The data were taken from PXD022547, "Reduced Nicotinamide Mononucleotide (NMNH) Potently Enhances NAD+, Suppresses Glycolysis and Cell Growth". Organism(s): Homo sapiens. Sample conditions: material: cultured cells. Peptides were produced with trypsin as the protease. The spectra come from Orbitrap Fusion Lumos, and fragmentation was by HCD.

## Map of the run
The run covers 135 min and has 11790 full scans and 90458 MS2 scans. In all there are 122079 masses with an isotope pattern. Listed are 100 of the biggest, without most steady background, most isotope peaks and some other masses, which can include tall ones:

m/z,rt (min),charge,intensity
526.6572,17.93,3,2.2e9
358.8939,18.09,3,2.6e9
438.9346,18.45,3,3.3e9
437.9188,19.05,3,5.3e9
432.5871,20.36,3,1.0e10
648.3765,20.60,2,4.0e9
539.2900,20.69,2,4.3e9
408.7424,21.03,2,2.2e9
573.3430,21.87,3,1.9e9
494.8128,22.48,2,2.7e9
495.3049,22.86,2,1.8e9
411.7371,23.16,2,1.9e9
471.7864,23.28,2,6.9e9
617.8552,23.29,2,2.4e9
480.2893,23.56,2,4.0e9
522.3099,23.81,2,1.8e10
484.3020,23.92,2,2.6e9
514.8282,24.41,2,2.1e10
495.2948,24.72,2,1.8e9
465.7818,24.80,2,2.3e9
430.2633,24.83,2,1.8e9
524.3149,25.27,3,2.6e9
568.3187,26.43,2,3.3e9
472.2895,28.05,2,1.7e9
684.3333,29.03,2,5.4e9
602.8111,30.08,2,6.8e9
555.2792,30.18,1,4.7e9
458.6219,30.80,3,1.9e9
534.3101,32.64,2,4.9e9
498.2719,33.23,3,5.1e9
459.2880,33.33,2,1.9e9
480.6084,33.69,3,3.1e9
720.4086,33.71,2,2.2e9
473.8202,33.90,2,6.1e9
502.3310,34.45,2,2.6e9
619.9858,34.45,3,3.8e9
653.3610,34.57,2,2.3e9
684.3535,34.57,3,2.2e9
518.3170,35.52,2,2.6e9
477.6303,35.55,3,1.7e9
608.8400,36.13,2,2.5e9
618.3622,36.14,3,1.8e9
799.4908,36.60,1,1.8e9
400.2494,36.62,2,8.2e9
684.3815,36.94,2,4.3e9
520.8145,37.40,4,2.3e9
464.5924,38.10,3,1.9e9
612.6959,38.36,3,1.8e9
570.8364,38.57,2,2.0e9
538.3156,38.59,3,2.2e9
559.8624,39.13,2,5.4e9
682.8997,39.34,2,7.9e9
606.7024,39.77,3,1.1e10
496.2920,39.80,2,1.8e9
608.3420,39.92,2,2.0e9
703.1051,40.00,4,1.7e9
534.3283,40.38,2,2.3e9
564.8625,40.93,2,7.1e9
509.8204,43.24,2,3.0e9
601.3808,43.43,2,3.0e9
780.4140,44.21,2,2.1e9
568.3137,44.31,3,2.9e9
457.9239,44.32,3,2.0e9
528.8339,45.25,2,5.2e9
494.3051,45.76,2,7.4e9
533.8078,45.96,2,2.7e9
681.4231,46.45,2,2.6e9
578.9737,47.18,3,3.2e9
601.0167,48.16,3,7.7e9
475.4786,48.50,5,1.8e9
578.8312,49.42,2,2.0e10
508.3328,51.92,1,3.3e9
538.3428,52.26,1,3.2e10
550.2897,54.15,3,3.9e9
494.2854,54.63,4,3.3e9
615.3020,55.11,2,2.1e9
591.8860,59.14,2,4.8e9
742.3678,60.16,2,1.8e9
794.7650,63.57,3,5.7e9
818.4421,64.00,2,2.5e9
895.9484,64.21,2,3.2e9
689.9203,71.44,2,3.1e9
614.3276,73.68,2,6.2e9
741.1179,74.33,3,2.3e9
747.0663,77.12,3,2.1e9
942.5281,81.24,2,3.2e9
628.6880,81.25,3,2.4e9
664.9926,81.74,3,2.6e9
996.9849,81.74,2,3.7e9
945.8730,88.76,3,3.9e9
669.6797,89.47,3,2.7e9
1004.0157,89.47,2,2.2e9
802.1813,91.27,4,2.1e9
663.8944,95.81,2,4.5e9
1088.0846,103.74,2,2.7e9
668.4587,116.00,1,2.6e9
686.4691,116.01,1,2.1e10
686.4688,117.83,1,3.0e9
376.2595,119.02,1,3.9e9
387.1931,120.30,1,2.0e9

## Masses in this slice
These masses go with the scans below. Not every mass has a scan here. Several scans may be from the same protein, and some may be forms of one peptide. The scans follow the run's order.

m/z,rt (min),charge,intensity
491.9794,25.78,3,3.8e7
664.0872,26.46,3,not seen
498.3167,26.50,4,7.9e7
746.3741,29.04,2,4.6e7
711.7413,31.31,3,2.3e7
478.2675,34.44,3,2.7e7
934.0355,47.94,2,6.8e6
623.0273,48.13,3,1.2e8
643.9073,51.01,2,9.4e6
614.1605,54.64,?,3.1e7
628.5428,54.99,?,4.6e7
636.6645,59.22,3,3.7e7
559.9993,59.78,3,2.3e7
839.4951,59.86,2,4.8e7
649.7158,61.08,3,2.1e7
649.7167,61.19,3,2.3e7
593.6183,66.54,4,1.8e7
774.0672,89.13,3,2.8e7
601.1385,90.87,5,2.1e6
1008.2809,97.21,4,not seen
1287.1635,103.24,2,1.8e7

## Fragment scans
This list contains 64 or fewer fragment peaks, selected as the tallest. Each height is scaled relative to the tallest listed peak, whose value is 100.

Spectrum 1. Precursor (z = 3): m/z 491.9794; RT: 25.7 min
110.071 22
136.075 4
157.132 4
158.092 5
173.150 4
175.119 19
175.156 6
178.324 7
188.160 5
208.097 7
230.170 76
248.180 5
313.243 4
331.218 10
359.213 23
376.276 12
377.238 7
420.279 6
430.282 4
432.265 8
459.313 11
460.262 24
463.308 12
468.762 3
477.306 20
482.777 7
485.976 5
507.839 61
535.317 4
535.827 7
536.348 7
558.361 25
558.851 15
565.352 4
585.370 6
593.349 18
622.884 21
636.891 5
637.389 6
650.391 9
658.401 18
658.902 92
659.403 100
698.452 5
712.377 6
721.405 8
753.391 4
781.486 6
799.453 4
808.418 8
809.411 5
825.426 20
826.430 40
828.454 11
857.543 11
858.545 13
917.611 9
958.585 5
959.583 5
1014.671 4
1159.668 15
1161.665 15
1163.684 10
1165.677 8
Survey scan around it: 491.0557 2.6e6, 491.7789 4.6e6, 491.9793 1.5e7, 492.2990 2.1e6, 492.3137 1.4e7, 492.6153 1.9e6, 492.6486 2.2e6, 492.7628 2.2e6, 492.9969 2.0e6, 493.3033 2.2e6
Proposed peptide: [TMT6plex]-ETPPK[TMT6plex]SK[TMT6plex], probability 0.98
Protein: Heterochromatin protein 1-binding protein 3 (HP1BP3, Q5SSJ5)
Peaks accounted for: 376.276 is y1; 463.308 is y2; 917.611 is y4; 459.313 is y4++; 1014.671 is y5; 507.839 is y5++; 558.361 is y6++; 359.213 is b1; 460.262 is b2; 331.218 is a1; 432.265 is a2; 485.976 is prec-H2O+++; 230.170 is intact tag

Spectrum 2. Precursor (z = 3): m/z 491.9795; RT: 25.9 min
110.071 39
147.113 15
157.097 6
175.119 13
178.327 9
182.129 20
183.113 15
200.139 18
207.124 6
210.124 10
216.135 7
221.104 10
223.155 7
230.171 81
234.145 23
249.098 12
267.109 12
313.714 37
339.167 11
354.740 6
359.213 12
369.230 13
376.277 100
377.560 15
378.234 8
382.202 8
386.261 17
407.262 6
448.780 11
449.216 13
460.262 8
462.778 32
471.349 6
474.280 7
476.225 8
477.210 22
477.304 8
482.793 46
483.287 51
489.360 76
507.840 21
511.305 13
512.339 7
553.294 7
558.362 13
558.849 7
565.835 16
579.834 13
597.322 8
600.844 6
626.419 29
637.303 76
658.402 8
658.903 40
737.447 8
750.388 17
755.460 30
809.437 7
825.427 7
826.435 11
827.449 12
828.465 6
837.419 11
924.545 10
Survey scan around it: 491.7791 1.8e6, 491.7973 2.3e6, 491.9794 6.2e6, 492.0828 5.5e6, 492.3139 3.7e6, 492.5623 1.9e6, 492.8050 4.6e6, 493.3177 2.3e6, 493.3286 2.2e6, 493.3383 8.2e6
Same precursor as scan 1 and at about the same time. Recurring here: scan 1's b1, b2, y1, y5++ and y6++.
Proposed peptide: [TMT6plex]-ETPPK[TMT6plex]SK[TMT6plex], probability 0.80
Protein: Heterochromatin protein 1-binding protein 3 (HP1BP3, Q5SSJ5), if the peptide is right
Peaks accounted for: 376.277 is y1; 507.840 is y5++; 558.362 is y6++; 359.213 is b1; 460.262 is b2; 223.155 is y2-H2O++; 230.171 is intact tag

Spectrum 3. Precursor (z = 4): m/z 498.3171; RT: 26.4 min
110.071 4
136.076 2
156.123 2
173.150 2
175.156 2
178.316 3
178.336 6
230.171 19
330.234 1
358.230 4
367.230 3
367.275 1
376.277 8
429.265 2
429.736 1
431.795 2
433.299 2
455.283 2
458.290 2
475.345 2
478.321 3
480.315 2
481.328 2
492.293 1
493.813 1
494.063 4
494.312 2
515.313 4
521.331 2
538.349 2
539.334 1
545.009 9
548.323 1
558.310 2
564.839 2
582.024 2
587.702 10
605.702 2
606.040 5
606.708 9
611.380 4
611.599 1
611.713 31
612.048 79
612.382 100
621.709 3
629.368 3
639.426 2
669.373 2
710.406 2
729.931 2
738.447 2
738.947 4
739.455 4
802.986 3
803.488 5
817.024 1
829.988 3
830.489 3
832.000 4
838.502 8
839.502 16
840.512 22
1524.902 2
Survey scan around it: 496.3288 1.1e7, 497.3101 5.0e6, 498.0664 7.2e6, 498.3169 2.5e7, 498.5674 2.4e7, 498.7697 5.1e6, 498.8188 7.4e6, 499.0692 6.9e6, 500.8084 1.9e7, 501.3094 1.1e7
Proposed peptide: [TMT6plex]-QAEK[TMT6plex]NVEK[TMT6plex]K[TMT6plex], probability 0.90
Protein: Large ribosomal subunit protein uL13 (RPL13A, P40429)
Peaks accounted for: 376.277 is y1; 367.275 is y2++; 431.795 is y3++; 481.328 is y4++; 538.349 is y5++; 478.321 is y6+++; 521.331 is y7+++; 817.024 is y8++; 545.009 is y8+++; 358.230 is b1; 429.265 is b2; 558.310 is b3; 458.290 is b4++; 515.313 is b5++; 564.839 is b6++; 629.368 is b7++; 330.234 is a1; 493.813 is prec-H2O++++; 494.063 is prec-NH3++++; 230.171 is intact tag; 494.312 is prec-NH3++++ isotope

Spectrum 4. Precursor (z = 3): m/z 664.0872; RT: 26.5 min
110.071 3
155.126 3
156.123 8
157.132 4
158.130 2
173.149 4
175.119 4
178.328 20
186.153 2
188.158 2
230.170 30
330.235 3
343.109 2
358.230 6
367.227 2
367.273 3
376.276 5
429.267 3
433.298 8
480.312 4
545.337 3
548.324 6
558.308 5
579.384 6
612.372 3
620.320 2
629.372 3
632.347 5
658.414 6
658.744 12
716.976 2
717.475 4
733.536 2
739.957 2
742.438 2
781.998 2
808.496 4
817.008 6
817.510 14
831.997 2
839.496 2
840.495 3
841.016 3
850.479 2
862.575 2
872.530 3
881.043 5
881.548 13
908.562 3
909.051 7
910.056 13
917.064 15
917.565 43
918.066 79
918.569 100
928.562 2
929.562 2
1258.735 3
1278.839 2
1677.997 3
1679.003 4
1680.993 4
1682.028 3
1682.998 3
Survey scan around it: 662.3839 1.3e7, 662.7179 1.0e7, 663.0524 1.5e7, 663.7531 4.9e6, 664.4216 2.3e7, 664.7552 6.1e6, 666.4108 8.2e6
Same neutral mass as scan 3, in a different charge state and at about the same time. The peaks in common include that scan's b1, b2, b3, b7++, y1, y2++ and y8++.
Proposed peptide: [TMT6plex]-QAEK[TMT6plex]NVEK[TMT6plex]K[TMT6plex], probability 0.90
Protein: Large ribosomal subunit protein uL13 (RPL13A, P40429)
Peaks accounted for: 376.276 is y1; 733.536 is y2; 367.273 is y2++; 862.575 is y3; 716.976 is y6++; 817.008 is y8++; 358.230 is b1; 429.267 is b2; 558.308 is b3; 629.372 is b7++; 808.496 is y8-NH3++; 330.235 is a1; 658.414 is prec-NH3+++; 230.170 is intact tag; 658.744 is prec-NH3+++ isotope

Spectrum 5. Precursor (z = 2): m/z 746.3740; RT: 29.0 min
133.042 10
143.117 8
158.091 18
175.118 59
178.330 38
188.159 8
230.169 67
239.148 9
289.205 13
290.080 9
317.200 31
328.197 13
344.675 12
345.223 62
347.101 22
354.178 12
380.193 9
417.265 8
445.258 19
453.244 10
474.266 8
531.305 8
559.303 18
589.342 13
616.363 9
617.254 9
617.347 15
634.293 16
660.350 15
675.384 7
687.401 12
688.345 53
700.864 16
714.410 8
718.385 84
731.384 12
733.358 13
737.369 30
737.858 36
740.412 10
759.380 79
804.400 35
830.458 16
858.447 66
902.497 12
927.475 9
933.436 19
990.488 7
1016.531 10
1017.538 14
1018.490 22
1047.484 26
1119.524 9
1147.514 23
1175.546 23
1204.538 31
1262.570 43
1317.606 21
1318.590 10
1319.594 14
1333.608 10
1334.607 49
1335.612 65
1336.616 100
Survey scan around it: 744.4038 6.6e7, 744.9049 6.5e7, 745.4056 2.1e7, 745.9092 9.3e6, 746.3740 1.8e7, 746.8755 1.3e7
Proposed peptide: [TMT6plex]-SQNEAVC[Carbamidomethyl]EGLR, probability 0.99
Protein: Protein regulator of cytokinesis 1 (PRC1, O43663)
Peaks accounted for: 175.118 is y1; 345.223 is y3; 474.266 is y4; 634.293 is y5; 733.358 is y6; 804.400 is y7; 933.436 is y8; 1047.484 is y9; 1175.546 is y10; 317.200 is b1; 445.258 is b2; 559.303 is b3; 688.345 is b4; 759.380 is b5; 858.447 is b6; 1147.514 is b8; 1204.538 is b9; 158.091 is y1-NH3; 328.197 is y3-NH3; 289.205 is a1; 417.265 is a2; 531.305 is a3; 660.350 is a4; 731.384 is a5; 1119.524 is a8; 737.369 is prec-H2O++; 737.858 is prec-NH3++; 290.080 is int. C[Carbamidomethyl]E; 347.101 is int. C[Carbamidomethyl]EG; 133.042 is immonium C(cam); 230.169 is intact tag

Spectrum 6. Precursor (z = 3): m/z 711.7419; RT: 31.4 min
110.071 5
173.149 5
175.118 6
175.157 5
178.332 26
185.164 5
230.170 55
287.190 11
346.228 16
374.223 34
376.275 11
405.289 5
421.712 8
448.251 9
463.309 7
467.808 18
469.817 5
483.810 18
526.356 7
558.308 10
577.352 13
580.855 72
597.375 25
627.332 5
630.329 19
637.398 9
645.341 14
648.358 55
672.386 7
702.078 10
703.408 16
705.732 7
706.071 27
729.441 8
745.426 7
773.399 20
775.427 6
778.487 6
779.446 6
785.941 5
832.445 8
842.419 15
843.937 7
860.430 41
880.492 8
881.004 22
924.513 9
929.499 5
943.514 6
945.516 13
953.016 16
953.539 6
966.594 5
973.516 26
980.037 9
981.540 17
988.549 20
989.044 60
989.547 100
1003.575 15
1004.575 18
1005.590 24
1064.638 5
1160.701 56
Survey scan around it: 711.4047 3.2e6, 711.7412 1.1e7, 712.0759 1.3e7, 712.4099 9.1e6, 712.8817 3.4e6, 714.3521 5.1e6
Proposed peptide: [TMT6plex]-GSPSSQSIPEK[TMT6plex]NSK[TMT6plex], probability 0.99
Protein: Kinesin-like protein KIF13A (KIF13A, Q9H1H9)
Peaks accounted for: 376.275 is y1; 463.309 is y2; 577.352 is y3; 467.808 is y4++; 1160.701 is y6; 580.855 is y6++; 637.398 is y7++; 287.190 is b1; 374.223 is b2; 558.308 is b4; 645.341 is b5; 773.399 is b6; 860.430 is b7; 973.516 is b8; 779.446 is y10-H2O++; 627.332 is b5-H2O; 842.419 is b7-H2O; 346.228 is a2; 945.516 is a8; 705.732 is prec-H2O+++; 706.071 is prec-NH3+++; 230.170 is intact tag

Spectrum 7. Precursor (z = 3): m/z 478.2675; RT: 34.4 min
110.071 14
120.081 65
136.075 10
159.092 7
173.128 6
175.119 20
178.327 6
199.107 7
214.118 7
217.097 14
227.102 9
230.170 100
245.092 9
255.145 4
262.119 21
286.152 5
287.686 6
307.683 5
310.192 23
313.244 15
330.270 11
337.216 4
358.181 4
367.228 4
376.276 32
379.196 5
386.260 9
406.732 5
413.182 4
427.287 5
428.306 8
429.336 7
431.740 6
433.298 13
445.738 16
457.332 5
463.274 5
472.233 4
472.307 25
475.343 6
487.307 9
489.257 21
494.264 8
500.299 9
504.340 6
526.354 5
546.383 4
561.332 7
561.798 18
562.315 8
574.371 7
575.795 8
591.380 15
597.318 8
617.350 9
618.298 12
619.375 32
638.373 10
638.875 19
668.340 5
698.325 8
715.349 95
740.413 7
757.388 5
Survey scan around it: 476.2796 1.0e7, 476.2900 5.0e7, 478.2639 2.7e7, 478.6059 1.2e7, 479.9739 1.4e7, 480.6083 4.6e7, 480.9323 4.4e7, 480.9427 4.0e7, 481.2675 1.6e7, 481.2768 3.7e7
Proposed peptide: FNK[TMT6plex]VPEWQR, probability 0.99
Protein: DnaJ homolog subfamily C member 13 (DNAJC13, O75165)
Peaks accounted for: 175.119 is y1; 489.257 is y3; 618.298 is y4; 715.349 is y5; 358.181 is y5++; 262.119 is b2; 619.375 is b3; 310.192 is b3++; 286.152 is y2-NH3; 472.233 is y3-NH3; 698.325 is y5-NH3; 245.092 is b2-NH3; 591.380 is a3; 413.182 is int. PEW; 120.081 is immonium F; 159.092 is immonium W; 230.170 is intact tag

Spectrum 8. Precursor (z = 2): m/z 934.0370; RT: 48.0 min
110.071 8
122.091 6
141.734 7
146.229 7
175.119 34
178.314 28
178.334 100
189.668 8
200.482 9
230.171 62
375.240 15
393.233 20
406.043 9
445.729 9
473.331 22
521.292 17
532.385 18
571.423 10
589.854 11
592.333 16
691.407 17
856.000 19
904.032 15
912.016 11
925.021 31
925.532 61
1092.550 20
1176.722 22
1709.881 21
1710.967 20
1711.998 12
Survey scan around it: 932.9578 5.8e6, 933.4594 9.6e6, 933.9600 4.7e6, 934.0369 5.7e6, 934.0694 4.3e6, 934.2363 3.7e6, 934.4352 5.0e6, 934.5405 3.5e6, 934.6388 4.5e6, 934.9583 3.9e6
Proposed peptide: [TMT6plex]-YQAVTATLEEK[TMT6plex]R, probability 0.99
Protein: Large ribosomal subunit protein uL13 (RPL13A, P40429) (or a close relative)
Peaks accounted for: 175.119 is y1; 532.385 is y2; 393.233 is b1; 521.292 is b2; 592.333 is b3; 691.407 is b4; 925.021 is prec-H2O++; 925.532 is prec-NH3++; 230.171 is intact tag

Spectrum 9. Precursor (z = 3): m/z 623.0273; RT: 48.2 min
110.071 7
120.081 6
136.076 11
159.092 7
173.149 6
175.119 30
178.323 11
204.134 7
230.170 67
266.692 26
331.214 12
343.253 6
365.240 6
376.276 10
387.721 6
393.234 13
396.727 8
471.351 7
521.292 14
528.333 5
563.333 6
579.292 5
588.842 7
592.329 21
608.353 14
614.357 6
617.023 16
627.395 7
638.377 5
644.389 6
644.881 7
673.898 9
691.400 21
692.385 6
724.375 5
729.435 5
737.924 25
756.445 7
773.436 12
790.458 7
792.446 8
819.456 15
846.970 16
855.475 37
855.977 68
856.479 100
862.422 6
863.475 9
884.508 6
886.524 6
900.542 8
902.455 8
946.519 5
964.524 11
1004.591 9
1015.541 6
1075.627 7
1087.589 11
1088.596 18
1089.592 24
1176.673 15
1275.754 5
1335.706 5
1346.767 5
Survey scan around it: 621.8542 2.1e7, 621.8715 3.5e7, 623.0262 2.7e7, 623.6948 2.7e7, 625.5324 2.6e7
Same neutral mass as scan 8, at another charge and at about the same time. The peaks in common include that scan's b1, b2, b3, b4 and y1.
Proposed peptide: [TMT6plex]-YQAVTATLEEK[TMT6plex]R, probability 0.99
Protein: Large ribosomal subunit protein uL13 (RPL13A, P40429) (or a close relative)
Peaks accounted for: 175.119 is y1; 266.692 is y2++; 331.214 is y3++; 790.458 is y4; 1004.591 is y6; 1075.627 is y7; 1176.673 is y8; 588.842 is y8++; 1275.754 is y9; 638.377 is y9++; 1346.767 is y10; 673.898 is y10++; 737.924 is y11++; 393.234 is b1; 521.292 is b2; 592.329 is b3; 691.400 is b4; 792.446 is b5; 863.475 is b6; 964.524 is b7; 1335.706 is b10; 846.970 is b11++; 644.389 is y3-NH3; 773.436 is y4-NH3; 886.524 is y5-NH3; 946.519 is b7-H2O; 365.240 is a1; 617.023 is prec-H2O+++; 729.435 is int. LEEK[TMT6plex]; 136.076 is immonium Y; 230.170 is intact tag

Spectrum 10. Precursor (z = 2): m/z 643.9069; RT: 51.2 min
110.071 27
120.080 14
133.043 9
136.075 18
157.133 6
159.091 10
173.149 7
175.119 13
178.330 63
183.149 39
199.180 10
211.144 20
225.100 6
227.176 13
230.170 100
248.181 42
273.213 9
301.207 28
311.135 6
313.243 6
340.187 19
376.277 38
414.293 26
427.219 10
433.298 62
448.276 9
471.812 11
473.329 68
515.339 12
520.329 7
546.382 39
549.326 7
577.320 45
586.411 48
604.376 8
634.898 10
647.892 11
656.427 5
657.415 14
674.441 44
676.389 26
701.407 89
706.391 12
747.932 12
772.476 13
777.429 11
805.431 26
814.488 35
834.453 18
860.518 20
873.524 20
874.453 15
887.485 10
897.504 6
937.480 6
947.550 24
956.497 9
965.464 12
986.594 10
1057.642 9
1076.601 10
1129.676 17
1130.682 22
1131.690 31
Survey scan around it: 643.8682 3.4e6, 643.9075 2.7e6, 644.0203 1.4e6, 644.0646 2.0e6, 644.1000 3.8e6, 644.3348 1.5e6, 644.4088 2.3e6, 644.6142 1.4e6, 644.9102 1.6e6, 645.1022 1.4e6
Proposed peptide: [TMT6plex]-ALTADLPK[TMT6plex], probability 0.99
Protein: FERM, ARHGEF and pleckstrin domain-containing protein 2 (FARP2, O94887)
Peaks accounted for: 376.277 is y1; 473.329 is y2; 586.411 is y3; 772.476 is y5; 873.524 is y6; 301.207 is b1; 414.293 is b2; 515.339 is b3; 701.407 is b5; 814.488 is b6; 273.213 is a1; 634.898 is prec-H2O++; 230.170 is intact tag

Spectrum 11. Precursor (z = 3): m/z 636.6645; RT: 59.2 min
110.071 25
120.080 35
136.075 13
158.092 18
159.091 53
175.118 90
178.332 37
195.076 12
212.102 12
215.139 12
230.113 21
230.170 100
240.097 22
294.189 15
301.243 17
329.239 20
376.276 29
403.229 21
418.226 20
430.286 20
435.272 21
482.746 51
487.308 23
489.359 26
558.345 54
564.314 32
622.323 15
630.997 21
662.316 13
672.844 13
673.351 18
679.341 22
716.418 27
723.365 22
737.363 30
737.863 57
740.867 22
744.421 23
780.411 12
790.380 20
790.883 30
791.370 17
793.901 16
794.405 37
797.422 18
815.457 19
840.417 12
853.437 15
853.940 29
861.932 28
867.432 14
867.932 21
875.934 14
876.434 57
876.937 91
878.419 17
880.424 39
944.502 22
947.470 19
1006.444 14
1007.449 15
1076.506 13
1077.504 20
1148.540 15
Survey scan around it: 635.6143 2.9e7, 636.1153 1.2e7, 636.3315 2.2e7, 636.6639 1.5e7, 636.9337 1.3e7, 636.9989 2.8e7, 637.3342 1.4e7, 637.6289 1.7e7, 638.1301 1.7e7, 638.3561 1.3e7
Proposed peptide: [TMT6plex]-VTQWAEERDELFR, probability 0.99
Protein: Kinesin-like protein KIF13A (KIF13A, Q9H1H9)
Peaks accounted for: 175.118 is y1; 435.272 is y3; 564.314 is y4; 679.341 is y5; 418.226 is y6++; 482.746 is y7++; 790.380 is y12++; 329.239 is b1; 430.286 is b2; 558.345 is b3; 744.421 is b4; 815.457 is b5; 944.502 is b6; 672.844 is b9++; 737.363 is b10++; 793.901 is b11++; 867.432 is b12++; 158.092 is y1-NH3; 662.316 is y5-NH3; 1076.506 is y8-NH3; 301.243 is a1; 630.997 is prec-NH3+++; 120.080 is immonium F; 159.091 is immonium W; 230.170 is intact tag; 673.351 is b9++ isotope; 790.883 is y12++ isotope; 867.932 is b12++ isotope

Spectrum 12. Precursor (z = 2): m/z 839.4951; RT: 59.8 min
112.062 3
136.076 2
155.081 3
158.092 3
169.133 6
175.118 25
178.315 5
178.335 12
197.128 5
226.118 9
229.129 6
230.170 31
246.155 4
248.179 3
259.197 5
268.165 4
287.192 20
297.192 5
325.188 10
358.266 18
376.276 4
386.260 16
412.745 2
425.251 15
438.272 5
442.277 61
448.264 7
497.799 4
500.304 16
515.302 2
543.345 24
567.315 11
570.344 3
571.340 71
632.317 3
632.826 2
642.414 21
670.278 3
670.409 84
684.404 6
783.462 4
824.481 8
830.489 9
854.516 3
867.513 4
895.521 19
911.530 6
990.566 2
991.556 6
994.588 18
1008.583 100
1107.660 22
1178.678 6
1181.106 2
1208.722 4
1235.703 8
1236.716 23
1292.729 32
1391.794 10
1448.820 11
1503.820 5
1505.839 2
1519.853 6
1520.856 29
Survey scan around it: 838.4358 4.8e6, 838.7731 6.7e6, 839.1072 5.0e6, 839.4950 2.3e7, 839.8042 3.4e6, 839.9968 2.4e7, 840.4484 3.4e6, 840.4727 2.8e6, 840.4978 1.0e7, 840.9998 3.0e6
Proposed peptide: [TMT6plex]-GVGGAVPGAVLEPVAR, probability 0.99
Protein: Plakophilin-3 (PKP3, Q9Y446)
Peaks accounted for: 175.118 is y1; 246.155 is y2; 442.277 is y4; 684.404 is y6; 854.516 is y8; 911.530 is y9; 1008.583 is y10; 1178.678 is y12; 1235.703 is y13; 1292.729 is y14; 1391.794 is y15; 287.192 is b1; 386.260 is b2; 500.304 is b4; 571.340 is b5; 670.409 is b6; 824.481 is b8; 895.521 is b9; 994.588 is b10; 1107.660 is b11; 1236.716 is b12; 158.092 is y1-NH3; 229.129 is y2-NH3; 425.251 is y4-NH3; 990.566 is y10-H2O; 991.556 is y10-NH3; 259.197 is a1; 358.266 is a2; 543.345 is a5; 642.414 is a6; 1208.722 is a12; 830.489 is prec-H2O++; 155.081 is int. PG; 169.133 is int. VP-CO; 197.128 is int. VP; 226.118 is int. PGA; 268.165 is int. AVP; 325.188 is int. GAVP; 438.272 is int. PGAVL; 567.315 is int. PGAVLE; 230.170 is intact tag

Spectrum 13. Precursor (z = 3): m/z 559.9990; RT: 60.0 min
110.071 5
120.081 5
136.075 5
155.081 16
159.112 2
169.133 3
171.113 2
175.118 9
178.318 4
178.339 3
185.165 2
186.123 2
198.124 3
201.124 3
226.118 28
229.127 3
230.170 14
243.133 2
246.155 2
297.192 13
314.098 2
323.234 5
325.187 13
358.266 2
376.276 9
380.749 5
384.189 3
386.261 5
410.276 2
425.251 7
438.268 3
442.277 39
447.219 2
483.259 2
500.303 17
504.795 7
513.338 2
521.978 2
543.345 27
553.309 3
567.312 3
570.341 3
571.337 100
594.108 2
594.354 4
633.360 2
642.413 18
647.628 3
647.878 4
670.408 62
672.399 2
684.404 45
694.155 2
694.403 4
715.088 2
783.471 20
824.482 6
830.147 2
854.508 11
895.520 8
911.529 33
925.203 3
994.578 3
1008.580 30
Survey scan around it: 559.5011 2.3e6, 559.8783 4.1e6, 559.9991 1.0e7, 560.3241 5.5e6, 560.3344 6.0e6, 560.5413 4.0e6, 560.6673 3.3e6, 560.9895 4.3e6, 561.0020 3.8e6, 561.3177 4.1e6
The same neutral mass as scan 12, at another charge and at about the same time. Recurring here: that scan's b10, y1, y2, y4, y6, y8, y9 and y10.
Proposed peptide: [TMT6plex]-GVGGAVPGAVLEPVAR, probability 0.99
Protein: Plakophilin-3 (PKP3, Q9Y446)
Peaks accounted for: 175.118 is y1; 246.155 is y2; 442.277 is y4; 684.404 is y6; 783.471 is y7; 854.508 is y8; 911.529 is y9; 1008.580 is y10; 504.795 is y10++; 386.261 is b2; 500.303 is b4; 571.337 is b5; 670.408 is b6; 824.482 is b8; 895.520 is b9; 994.578 is b10; 229.127 is y2-NH3; 425.251 is y4-NH3; 553.309 is y5-H2O; 358.266 is a2; 543.345 is a5; 642.413 is a6; 155.081 is int. PG; 171.113 is int. AV; 226.118 is int. PGA; 243.133 is int. LE; 325.187 is int. GAVP; 438.268 is int. PGAVL; 567.312 is int. PGAVLE; 230.170 is intact tag

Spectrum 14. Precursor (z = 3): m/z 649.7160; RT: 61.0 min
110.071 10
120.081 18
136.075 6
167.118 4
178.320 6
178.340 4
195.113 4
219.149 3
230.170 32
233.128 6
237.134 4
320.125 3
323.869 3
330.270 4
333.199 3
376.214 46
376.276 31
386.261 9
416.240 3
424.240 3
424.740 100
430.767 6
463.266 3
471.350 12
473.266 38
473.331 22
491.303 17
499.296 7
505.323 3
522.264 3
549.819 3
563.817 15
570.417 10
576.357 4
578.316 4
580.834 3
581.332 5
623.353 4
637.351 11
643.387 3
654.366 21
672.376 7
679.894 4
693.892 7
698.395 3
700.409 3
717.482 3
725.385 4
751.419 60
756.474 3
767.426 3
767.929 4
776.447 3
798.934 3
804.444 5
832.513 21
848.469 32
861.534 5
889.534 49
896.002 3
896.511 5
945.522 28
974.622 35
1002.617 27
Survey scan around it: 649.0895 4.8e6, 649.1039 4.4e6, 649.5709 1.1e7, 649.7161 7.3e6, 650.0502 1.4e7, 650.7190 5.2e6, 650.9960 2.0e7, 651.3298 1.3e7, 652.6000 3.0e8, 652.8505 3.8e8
Proposed peptide: LK[TMT6plex]VFDGIPPPYDK[TMT6plex], probability 0.99
Protein: Large ribosomal subunit protein uL13 (RPL13A, P40429) (or a close relative)
Peaks accounted for: 376.276 is y1; 491.303 is y2; 654.366 is y3; 751.419 is y4; 376.214 is y4++; 848.469 is y5; 424.740 is y5++; 945.522 is y6; 473.266 is y6++; 471.350 is b2; 570.417 is b3; 717.482 is b4; 832.513 is b5; 889.534 is b6; 1002.617 is b7; 861.534 is a6; 974.622 is a7; 167.118 is int. PP-CO; 195.113 is int. PP; 320.125 is int. FDG; 120.081 is immonium F; 136.075 is immonium Y; 230.170 is intact tag

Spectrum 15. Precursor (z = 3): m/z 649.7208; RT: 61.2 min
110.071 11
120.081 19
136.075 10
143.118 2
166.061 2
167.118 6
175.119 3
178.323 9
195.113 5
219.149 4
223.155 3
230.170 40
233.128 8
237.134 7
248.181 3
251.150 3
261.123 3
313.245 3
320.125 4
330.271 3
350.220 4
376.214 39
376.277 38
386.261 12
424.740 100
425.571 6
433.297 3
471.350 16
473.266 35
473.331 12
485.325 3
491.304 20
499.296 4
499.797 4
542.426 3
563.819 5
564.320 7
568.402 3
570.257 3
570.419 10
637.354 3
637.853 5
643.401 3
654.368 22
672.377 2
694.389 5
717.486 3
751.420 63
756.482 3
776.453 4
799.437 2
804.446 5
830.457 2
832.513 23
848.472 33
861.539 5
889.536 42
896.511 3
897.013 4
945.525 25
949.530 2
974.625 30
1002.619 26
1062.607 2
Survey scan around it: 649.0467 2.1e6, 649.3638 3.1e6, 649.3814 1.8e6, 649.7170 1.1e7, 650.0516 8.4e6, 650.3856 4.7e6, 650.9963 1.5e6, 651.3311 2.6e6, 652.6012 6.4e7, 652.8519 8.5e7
Same precursor as scan 14 and at about the same time. The peaks in common include scan 14's y2, y3, y4, y4++, y5, y5++, y6 and y6++.
Proposed peptide: LK[TMT6plex]VFDGIPPPYDK[TMT6plex], probability 0.90
Protein: Large ribosomal subunit protein uL13 (RPL13A, P40429) (or a close relative)
Peaks accounted for: 376.277 is y1; 491.304 is y2; 654.368 is y3; 751.420 is y4; 376.214 is y4++; 848.472 is y5; 424.740 is y5++; 945.525 is y6; 473.266 is y6++; 471.350 is b2; 570.419 is b3; 717.486 is b4; 832.513 is b5; 889.536 is b6; 1002.619 is b7; 830.457 is y5-H2O; 542.426 is a3; 861.539 is a6; 974.625 is a7; 167.118 is int. PP-CO; 195.113 is int. PP; 233.128 is int. PY-CO; 261.123 is int. PY; 320.125 is int. FDG; 570.257 is int. PPPYD; 120.081 is immonium F; 136.075 is immonium Y; 230.170 is intact tag

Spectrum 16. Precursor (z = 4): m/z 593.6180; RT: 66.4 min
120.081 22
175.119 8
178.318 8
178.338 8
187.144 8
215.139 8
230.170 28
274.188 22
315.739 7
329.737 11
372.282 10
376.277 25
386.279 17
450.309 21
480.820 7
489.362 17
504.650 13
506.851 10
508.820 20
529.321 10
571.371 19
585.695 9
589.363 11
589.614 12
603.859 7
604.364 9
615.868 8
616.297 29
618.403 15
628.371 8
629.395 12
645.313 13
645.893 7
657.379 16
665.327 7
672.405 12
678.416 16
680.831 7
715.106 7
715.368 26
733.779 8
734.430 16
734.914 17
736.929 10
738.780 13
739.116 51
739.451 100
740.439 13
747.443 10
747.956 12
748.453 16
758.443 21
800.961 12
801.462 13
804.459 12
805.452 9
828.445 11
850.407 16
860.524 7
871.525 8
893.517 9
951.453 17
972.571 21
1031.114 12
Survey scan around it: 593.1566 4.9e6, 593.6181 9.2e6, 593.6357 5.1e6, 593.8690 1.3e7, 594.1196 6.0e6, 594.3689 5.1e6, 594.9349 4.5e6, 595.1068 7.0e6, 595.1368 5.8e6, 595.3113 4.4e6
Proposed peptide: [TMT6plex]-K[TMT6plex]ALQLEVDRLEELK[TMT6plex], probability 0.99
Protein: Protein regulator of cytokinesis 1 (PRC1, O43663)
Peaks accounted for: 376.277 is y1; 489.362 is y2; 618.403 is y3; 747.443 is y4; 860.524 is y5; 508.820 is y6++; 615.868 is y8++; 736.929 is y10++; 800.961 is y11++; 329.737 is b2++; 386.279 is b3++; 450.309 is b4++; 506.851 is b5++; 571.371 is b6++; 678.416 is b8++; 504.650 is b9+++; 628.371 is b12+++; 747.956 is b9-NH3++; 589.363 is prec-NH3++++; 230.170 is intact tag; 589.614 is prec-NH3++++ isotope; 748.453 is b9-NH3++ isotope; 801.462 is y11++ isotope

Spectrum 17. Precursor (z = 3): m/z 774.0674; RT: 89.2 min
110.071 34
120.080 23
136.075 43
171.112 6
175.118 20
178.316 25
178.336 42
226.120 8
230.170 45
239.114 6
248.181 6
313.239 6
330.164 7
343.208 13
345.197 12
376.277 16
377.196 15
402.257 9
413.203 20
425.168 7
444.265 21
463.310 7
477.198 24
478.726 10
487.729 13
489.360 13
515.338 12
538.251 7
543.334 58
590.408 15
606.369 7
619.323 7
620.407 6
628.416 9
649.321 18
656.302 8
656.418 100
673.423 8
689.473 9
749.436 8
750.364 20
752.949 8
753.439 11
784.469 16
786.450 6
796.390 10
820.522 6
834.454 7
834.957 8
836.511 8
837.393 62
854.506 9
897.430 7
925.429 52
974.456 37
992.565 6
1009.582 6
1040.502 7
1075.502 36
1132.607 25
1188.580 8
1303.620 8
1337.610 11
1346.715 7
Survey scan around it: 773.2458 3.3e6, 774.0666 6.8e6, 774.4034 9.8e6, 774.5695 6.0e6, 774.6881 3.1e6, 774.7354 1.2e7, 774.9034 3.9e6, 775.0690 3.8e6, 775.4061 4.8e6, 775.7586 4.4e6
Proposed peptide: [TMT6plex]-DVVLPTYDITHSMLEAMR, probability 0.99
Protein: Protein O-glucosyltransferase 3 (POGLUT3, Q7Z4H8)
Peaks accounted for: 175.118 is y1; 377.196 is y3; 619.323 is y5; 750.364 is y6; 837.393 is y7; 974.456 is y8; 487.729 is y8++; 1075.502 is y9; 538.251 is y9++; 1188.580 is y10; 1303.620 is y11; 345.197 is b1; 444.265 is b2; 543.334 is b3; 656.418 is b4; 1132.607 is b8; 478.726 is y8-H2O++; 836.511 is b6-H2O; 515.338 is a3; 239.114 is int. TH; 330.164 is int. DIT; 477.198 is int. PTYD; 110.071 is immonium H; 136.075 is immonium Y; 230.170 is intact tag

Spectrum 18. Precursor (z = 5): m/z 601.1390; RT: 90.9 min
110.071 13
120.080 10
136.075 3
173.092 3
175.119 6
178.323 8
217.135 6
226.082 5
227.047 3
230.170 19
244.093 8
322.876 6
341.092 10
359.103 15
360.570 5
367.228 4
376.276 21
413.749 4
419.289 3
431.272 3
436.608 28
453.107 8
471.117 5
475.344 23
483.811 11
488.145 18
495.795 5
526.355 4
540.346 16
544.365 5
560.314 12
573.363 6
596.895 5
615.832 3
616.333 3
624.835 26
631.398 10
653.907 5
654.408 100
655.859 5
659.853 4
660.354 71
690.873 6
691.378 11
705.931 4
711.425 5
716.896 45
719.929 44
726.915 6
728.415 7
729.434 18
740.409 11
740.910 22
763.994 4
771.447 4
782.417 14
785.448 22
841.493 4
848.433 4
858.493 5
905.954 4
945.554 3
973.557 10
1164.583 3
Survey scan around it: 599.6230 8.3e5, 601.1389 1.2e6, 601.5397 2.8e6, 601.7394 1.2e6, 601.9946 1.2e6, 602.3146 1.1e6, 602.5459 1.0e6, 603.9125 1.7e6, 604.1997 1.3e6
Proposed peptide: [TMT6plex]-HIK[TMT6plex]ELLDMMIAEEESLK[TMT6plex]ER, probability 0.99
Protein: Protein regulator of cytokinesis 1 (PRC1, O43663)
Peaks accounted for: 175.119 is y1; 431.272 is y5++; 495.795 is y6++; 560.314 is y7++; 624.835 is y8++; 660.354 is y9++; 716.896 is y10++; 782.417 is y11++; 367.228 is b1; 419.289 is b3++; 483.811 is b4++; 322.876 is b4+++; 360.570 is b5+++; 596.895 is b6++; 654.408 is b7++; 436.608 is b7+++; 719.929 is b8++; 785.448 is b9++; 973.557 is y6-NH3; 615.832 is y8-H2O++; 110.071 is immonium H; 230.170 is intact tag; 616.333 is y8-H2O++ isotope

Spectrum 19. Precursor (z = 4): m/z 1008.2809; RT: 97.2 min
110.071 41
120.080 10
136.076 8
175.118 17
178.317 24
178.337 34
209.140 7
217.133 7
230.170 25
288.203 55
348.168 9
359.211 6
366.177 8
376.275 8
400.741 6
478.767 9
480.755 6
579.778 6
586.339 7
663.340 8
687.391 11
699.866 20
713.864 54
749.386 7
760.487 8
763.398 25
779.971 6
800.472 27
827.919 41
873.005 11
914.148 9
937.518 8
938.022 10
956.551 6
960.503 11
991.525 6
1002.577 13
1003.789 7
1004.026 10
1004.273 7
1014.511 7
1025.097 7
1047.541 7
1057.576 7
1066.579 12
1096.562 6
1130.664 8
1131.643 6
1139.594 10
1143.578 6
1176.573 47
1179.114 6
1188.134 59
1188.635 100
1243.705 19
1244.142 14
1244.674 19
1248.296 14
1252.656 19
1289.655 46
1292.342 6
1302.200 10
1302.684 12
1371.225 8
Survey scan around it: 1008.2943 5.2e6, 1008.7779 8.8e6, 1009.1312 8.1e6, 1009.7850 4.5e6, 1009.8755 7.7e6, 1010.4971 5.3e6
Proposed peptide: [TMT6plex]-ELNTLC[Carbamidomethyl]SELHVEPFQEEGETTILQLEK[TMT6plex]DLR with an M+1 precursor, probability 0.99
Protein: Protein regulator of cytokinesis 1 (PRC1, O43663)
Peaks accounted for: 175.118 is y1; 288.203 is y2; 760.487 is y4; 1130.664 is y7; 779.971 is y11++; 873.005 is y13++; 937.518 is y14++; 1139.594 is y17++; 1188.134 is y18++; 1252.656 is y19++; 1302.200 is y20++; 914.148 is y21+++; 359.211 is b1; 586.339 is b3; 687.391 is b4; 800.472 is b5; 960.503 is b6; 1047.541 is b7; 1176.573 is b8; 1289.655 is b9; 713.864 is b10++; 763.398 is b11++; 827.919 is b12++; 1179.114 is y18-H2O++; 1244.142 is y19-NH3++; 348.168 is int. HVE-H2O; 366.177 is int. HVE; 110.071 is immonium H; 120.080 is immonium F; 230.170 is intact tag; 938.022 is y14++ isotope; 1188.635 is y18++ isotope

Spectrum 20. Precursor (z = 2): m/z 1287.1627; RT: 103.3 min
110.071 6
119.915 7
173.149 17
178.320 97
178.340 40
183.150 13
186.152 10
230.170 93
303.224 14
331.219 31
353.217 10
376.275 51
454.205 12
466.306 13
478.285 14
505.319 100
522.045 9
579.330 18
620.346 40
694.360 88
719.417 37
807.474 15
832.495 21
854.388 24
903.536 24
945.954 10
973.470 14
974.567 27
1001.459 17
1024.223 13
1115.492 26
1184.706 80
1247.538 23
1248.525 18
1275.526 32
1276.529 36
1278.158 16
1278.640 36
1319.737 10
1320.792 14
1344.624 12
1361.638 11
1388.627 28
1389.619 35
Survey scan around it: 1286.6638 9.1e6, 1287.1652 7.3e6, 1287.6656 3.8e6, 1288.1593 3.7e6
Proposed peptide: no reliable match

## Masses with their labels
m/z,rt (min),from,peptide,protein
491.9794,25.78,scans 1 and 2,[TMT6plex]-ETPPK[TMT6plex]SK[TMT6plex],HP1BP3
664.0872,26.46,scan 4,[TMT6plex]-QAEK[TMT6plex]NVEK[TMT6plex]K[TMT6plex],RPL13A
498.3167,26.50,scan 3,[TMT6plex]-QAEK[TMT6plex]NVEK[TMT6plex]K[TMT6plex],RPL13A
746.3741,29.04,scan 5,[TMT6plex]-SQNEAVC[Carbamidomethyl]EGLR,PRC1
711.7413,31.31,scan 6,[TMT6plex]-GSPSSQSIPEK[TMT6plex]NSK[TMT6plex],KIF13A
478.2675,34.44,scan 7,FNK[TMT6plex]VPEWQR,DNAJC13
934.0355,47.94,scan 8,[TMT6plex]-YQAVTATLEEK[TMT6plex]R,RPL13A (or a close relative)
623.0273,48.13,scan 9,[TMT6plex]-YQAVTATLEEK[TMT6plex]R,RPL13A (or a close relative)
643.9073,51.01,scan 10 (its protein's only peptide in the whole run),[TMT6plex]-ALTADLPK[TMT6plex],FARP2 (rests on one peptide)
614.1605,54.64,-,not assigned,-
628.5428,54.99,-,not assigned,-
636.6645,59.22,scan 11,[TMT6plex]-VTQWAEERDELFR,KIF13A
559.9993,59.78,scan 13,[TMT6plex]-GVGGAVPGAVLEPVAR,PKP3
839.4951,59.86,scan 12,[TMT6plex]-GVGGAVPGAVLEPVAR,PKP3
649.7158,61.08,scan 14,LK[TMT6plex]VFDGIPPPYDK[TMT6plex],RPL13A (or a close relative)
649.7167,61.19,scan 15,LK[TMT6plex]VFDGIPPPYDK[TMT6plex],RPL13A (or a close relative)
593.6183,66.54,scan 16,[TMT6plex]-K[TMT6plex]ALQLEVDRLEELK[TMT6plex],PRC1
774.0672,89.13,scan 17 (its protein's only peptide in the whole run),[TMT6plex]-DVVLPTYDITHSMLEAMR,POGLUT3 (rests on one peptide)
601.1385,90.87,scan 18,[TMT6plex]-HIK[TMT6plex]ELLDMMIAEEESLK[TMT6plex]ER,PRC1
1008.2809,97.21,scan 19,[TMT6plex]-ELNTLC[Carbamidomethyl]SELHVEPFQEEGETTILQLEK[TMT6plex]DLR with an M+1 precursor,PRC1
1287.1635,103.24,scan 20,not assigned,-

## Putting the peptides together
- Scans 3, 4, 8, 9, 14 and 15: 3 peptides of Large ribosomal subunit protein uL13 (RPL13A, P40429). These scans cover residues 102-114, 149-160 and 180-188 of its 203 residues. 2 of the peptides could also come from a close relative.
- Scans 5, 16, 18 and 19: 4 peptides of Protein regulator of cytokinesis 1 (PRC1, O43663). These scans cover residues 46-64, 75-104, 230-240 and 273-286 of its 620 residues.
- Scans 6 and 11: 2 peptides of Kinesin-like protein KIF13A (KIF13A, Q9H1H9). These scans cover residues 660-672 and 1678-1691 of its 1805 residues.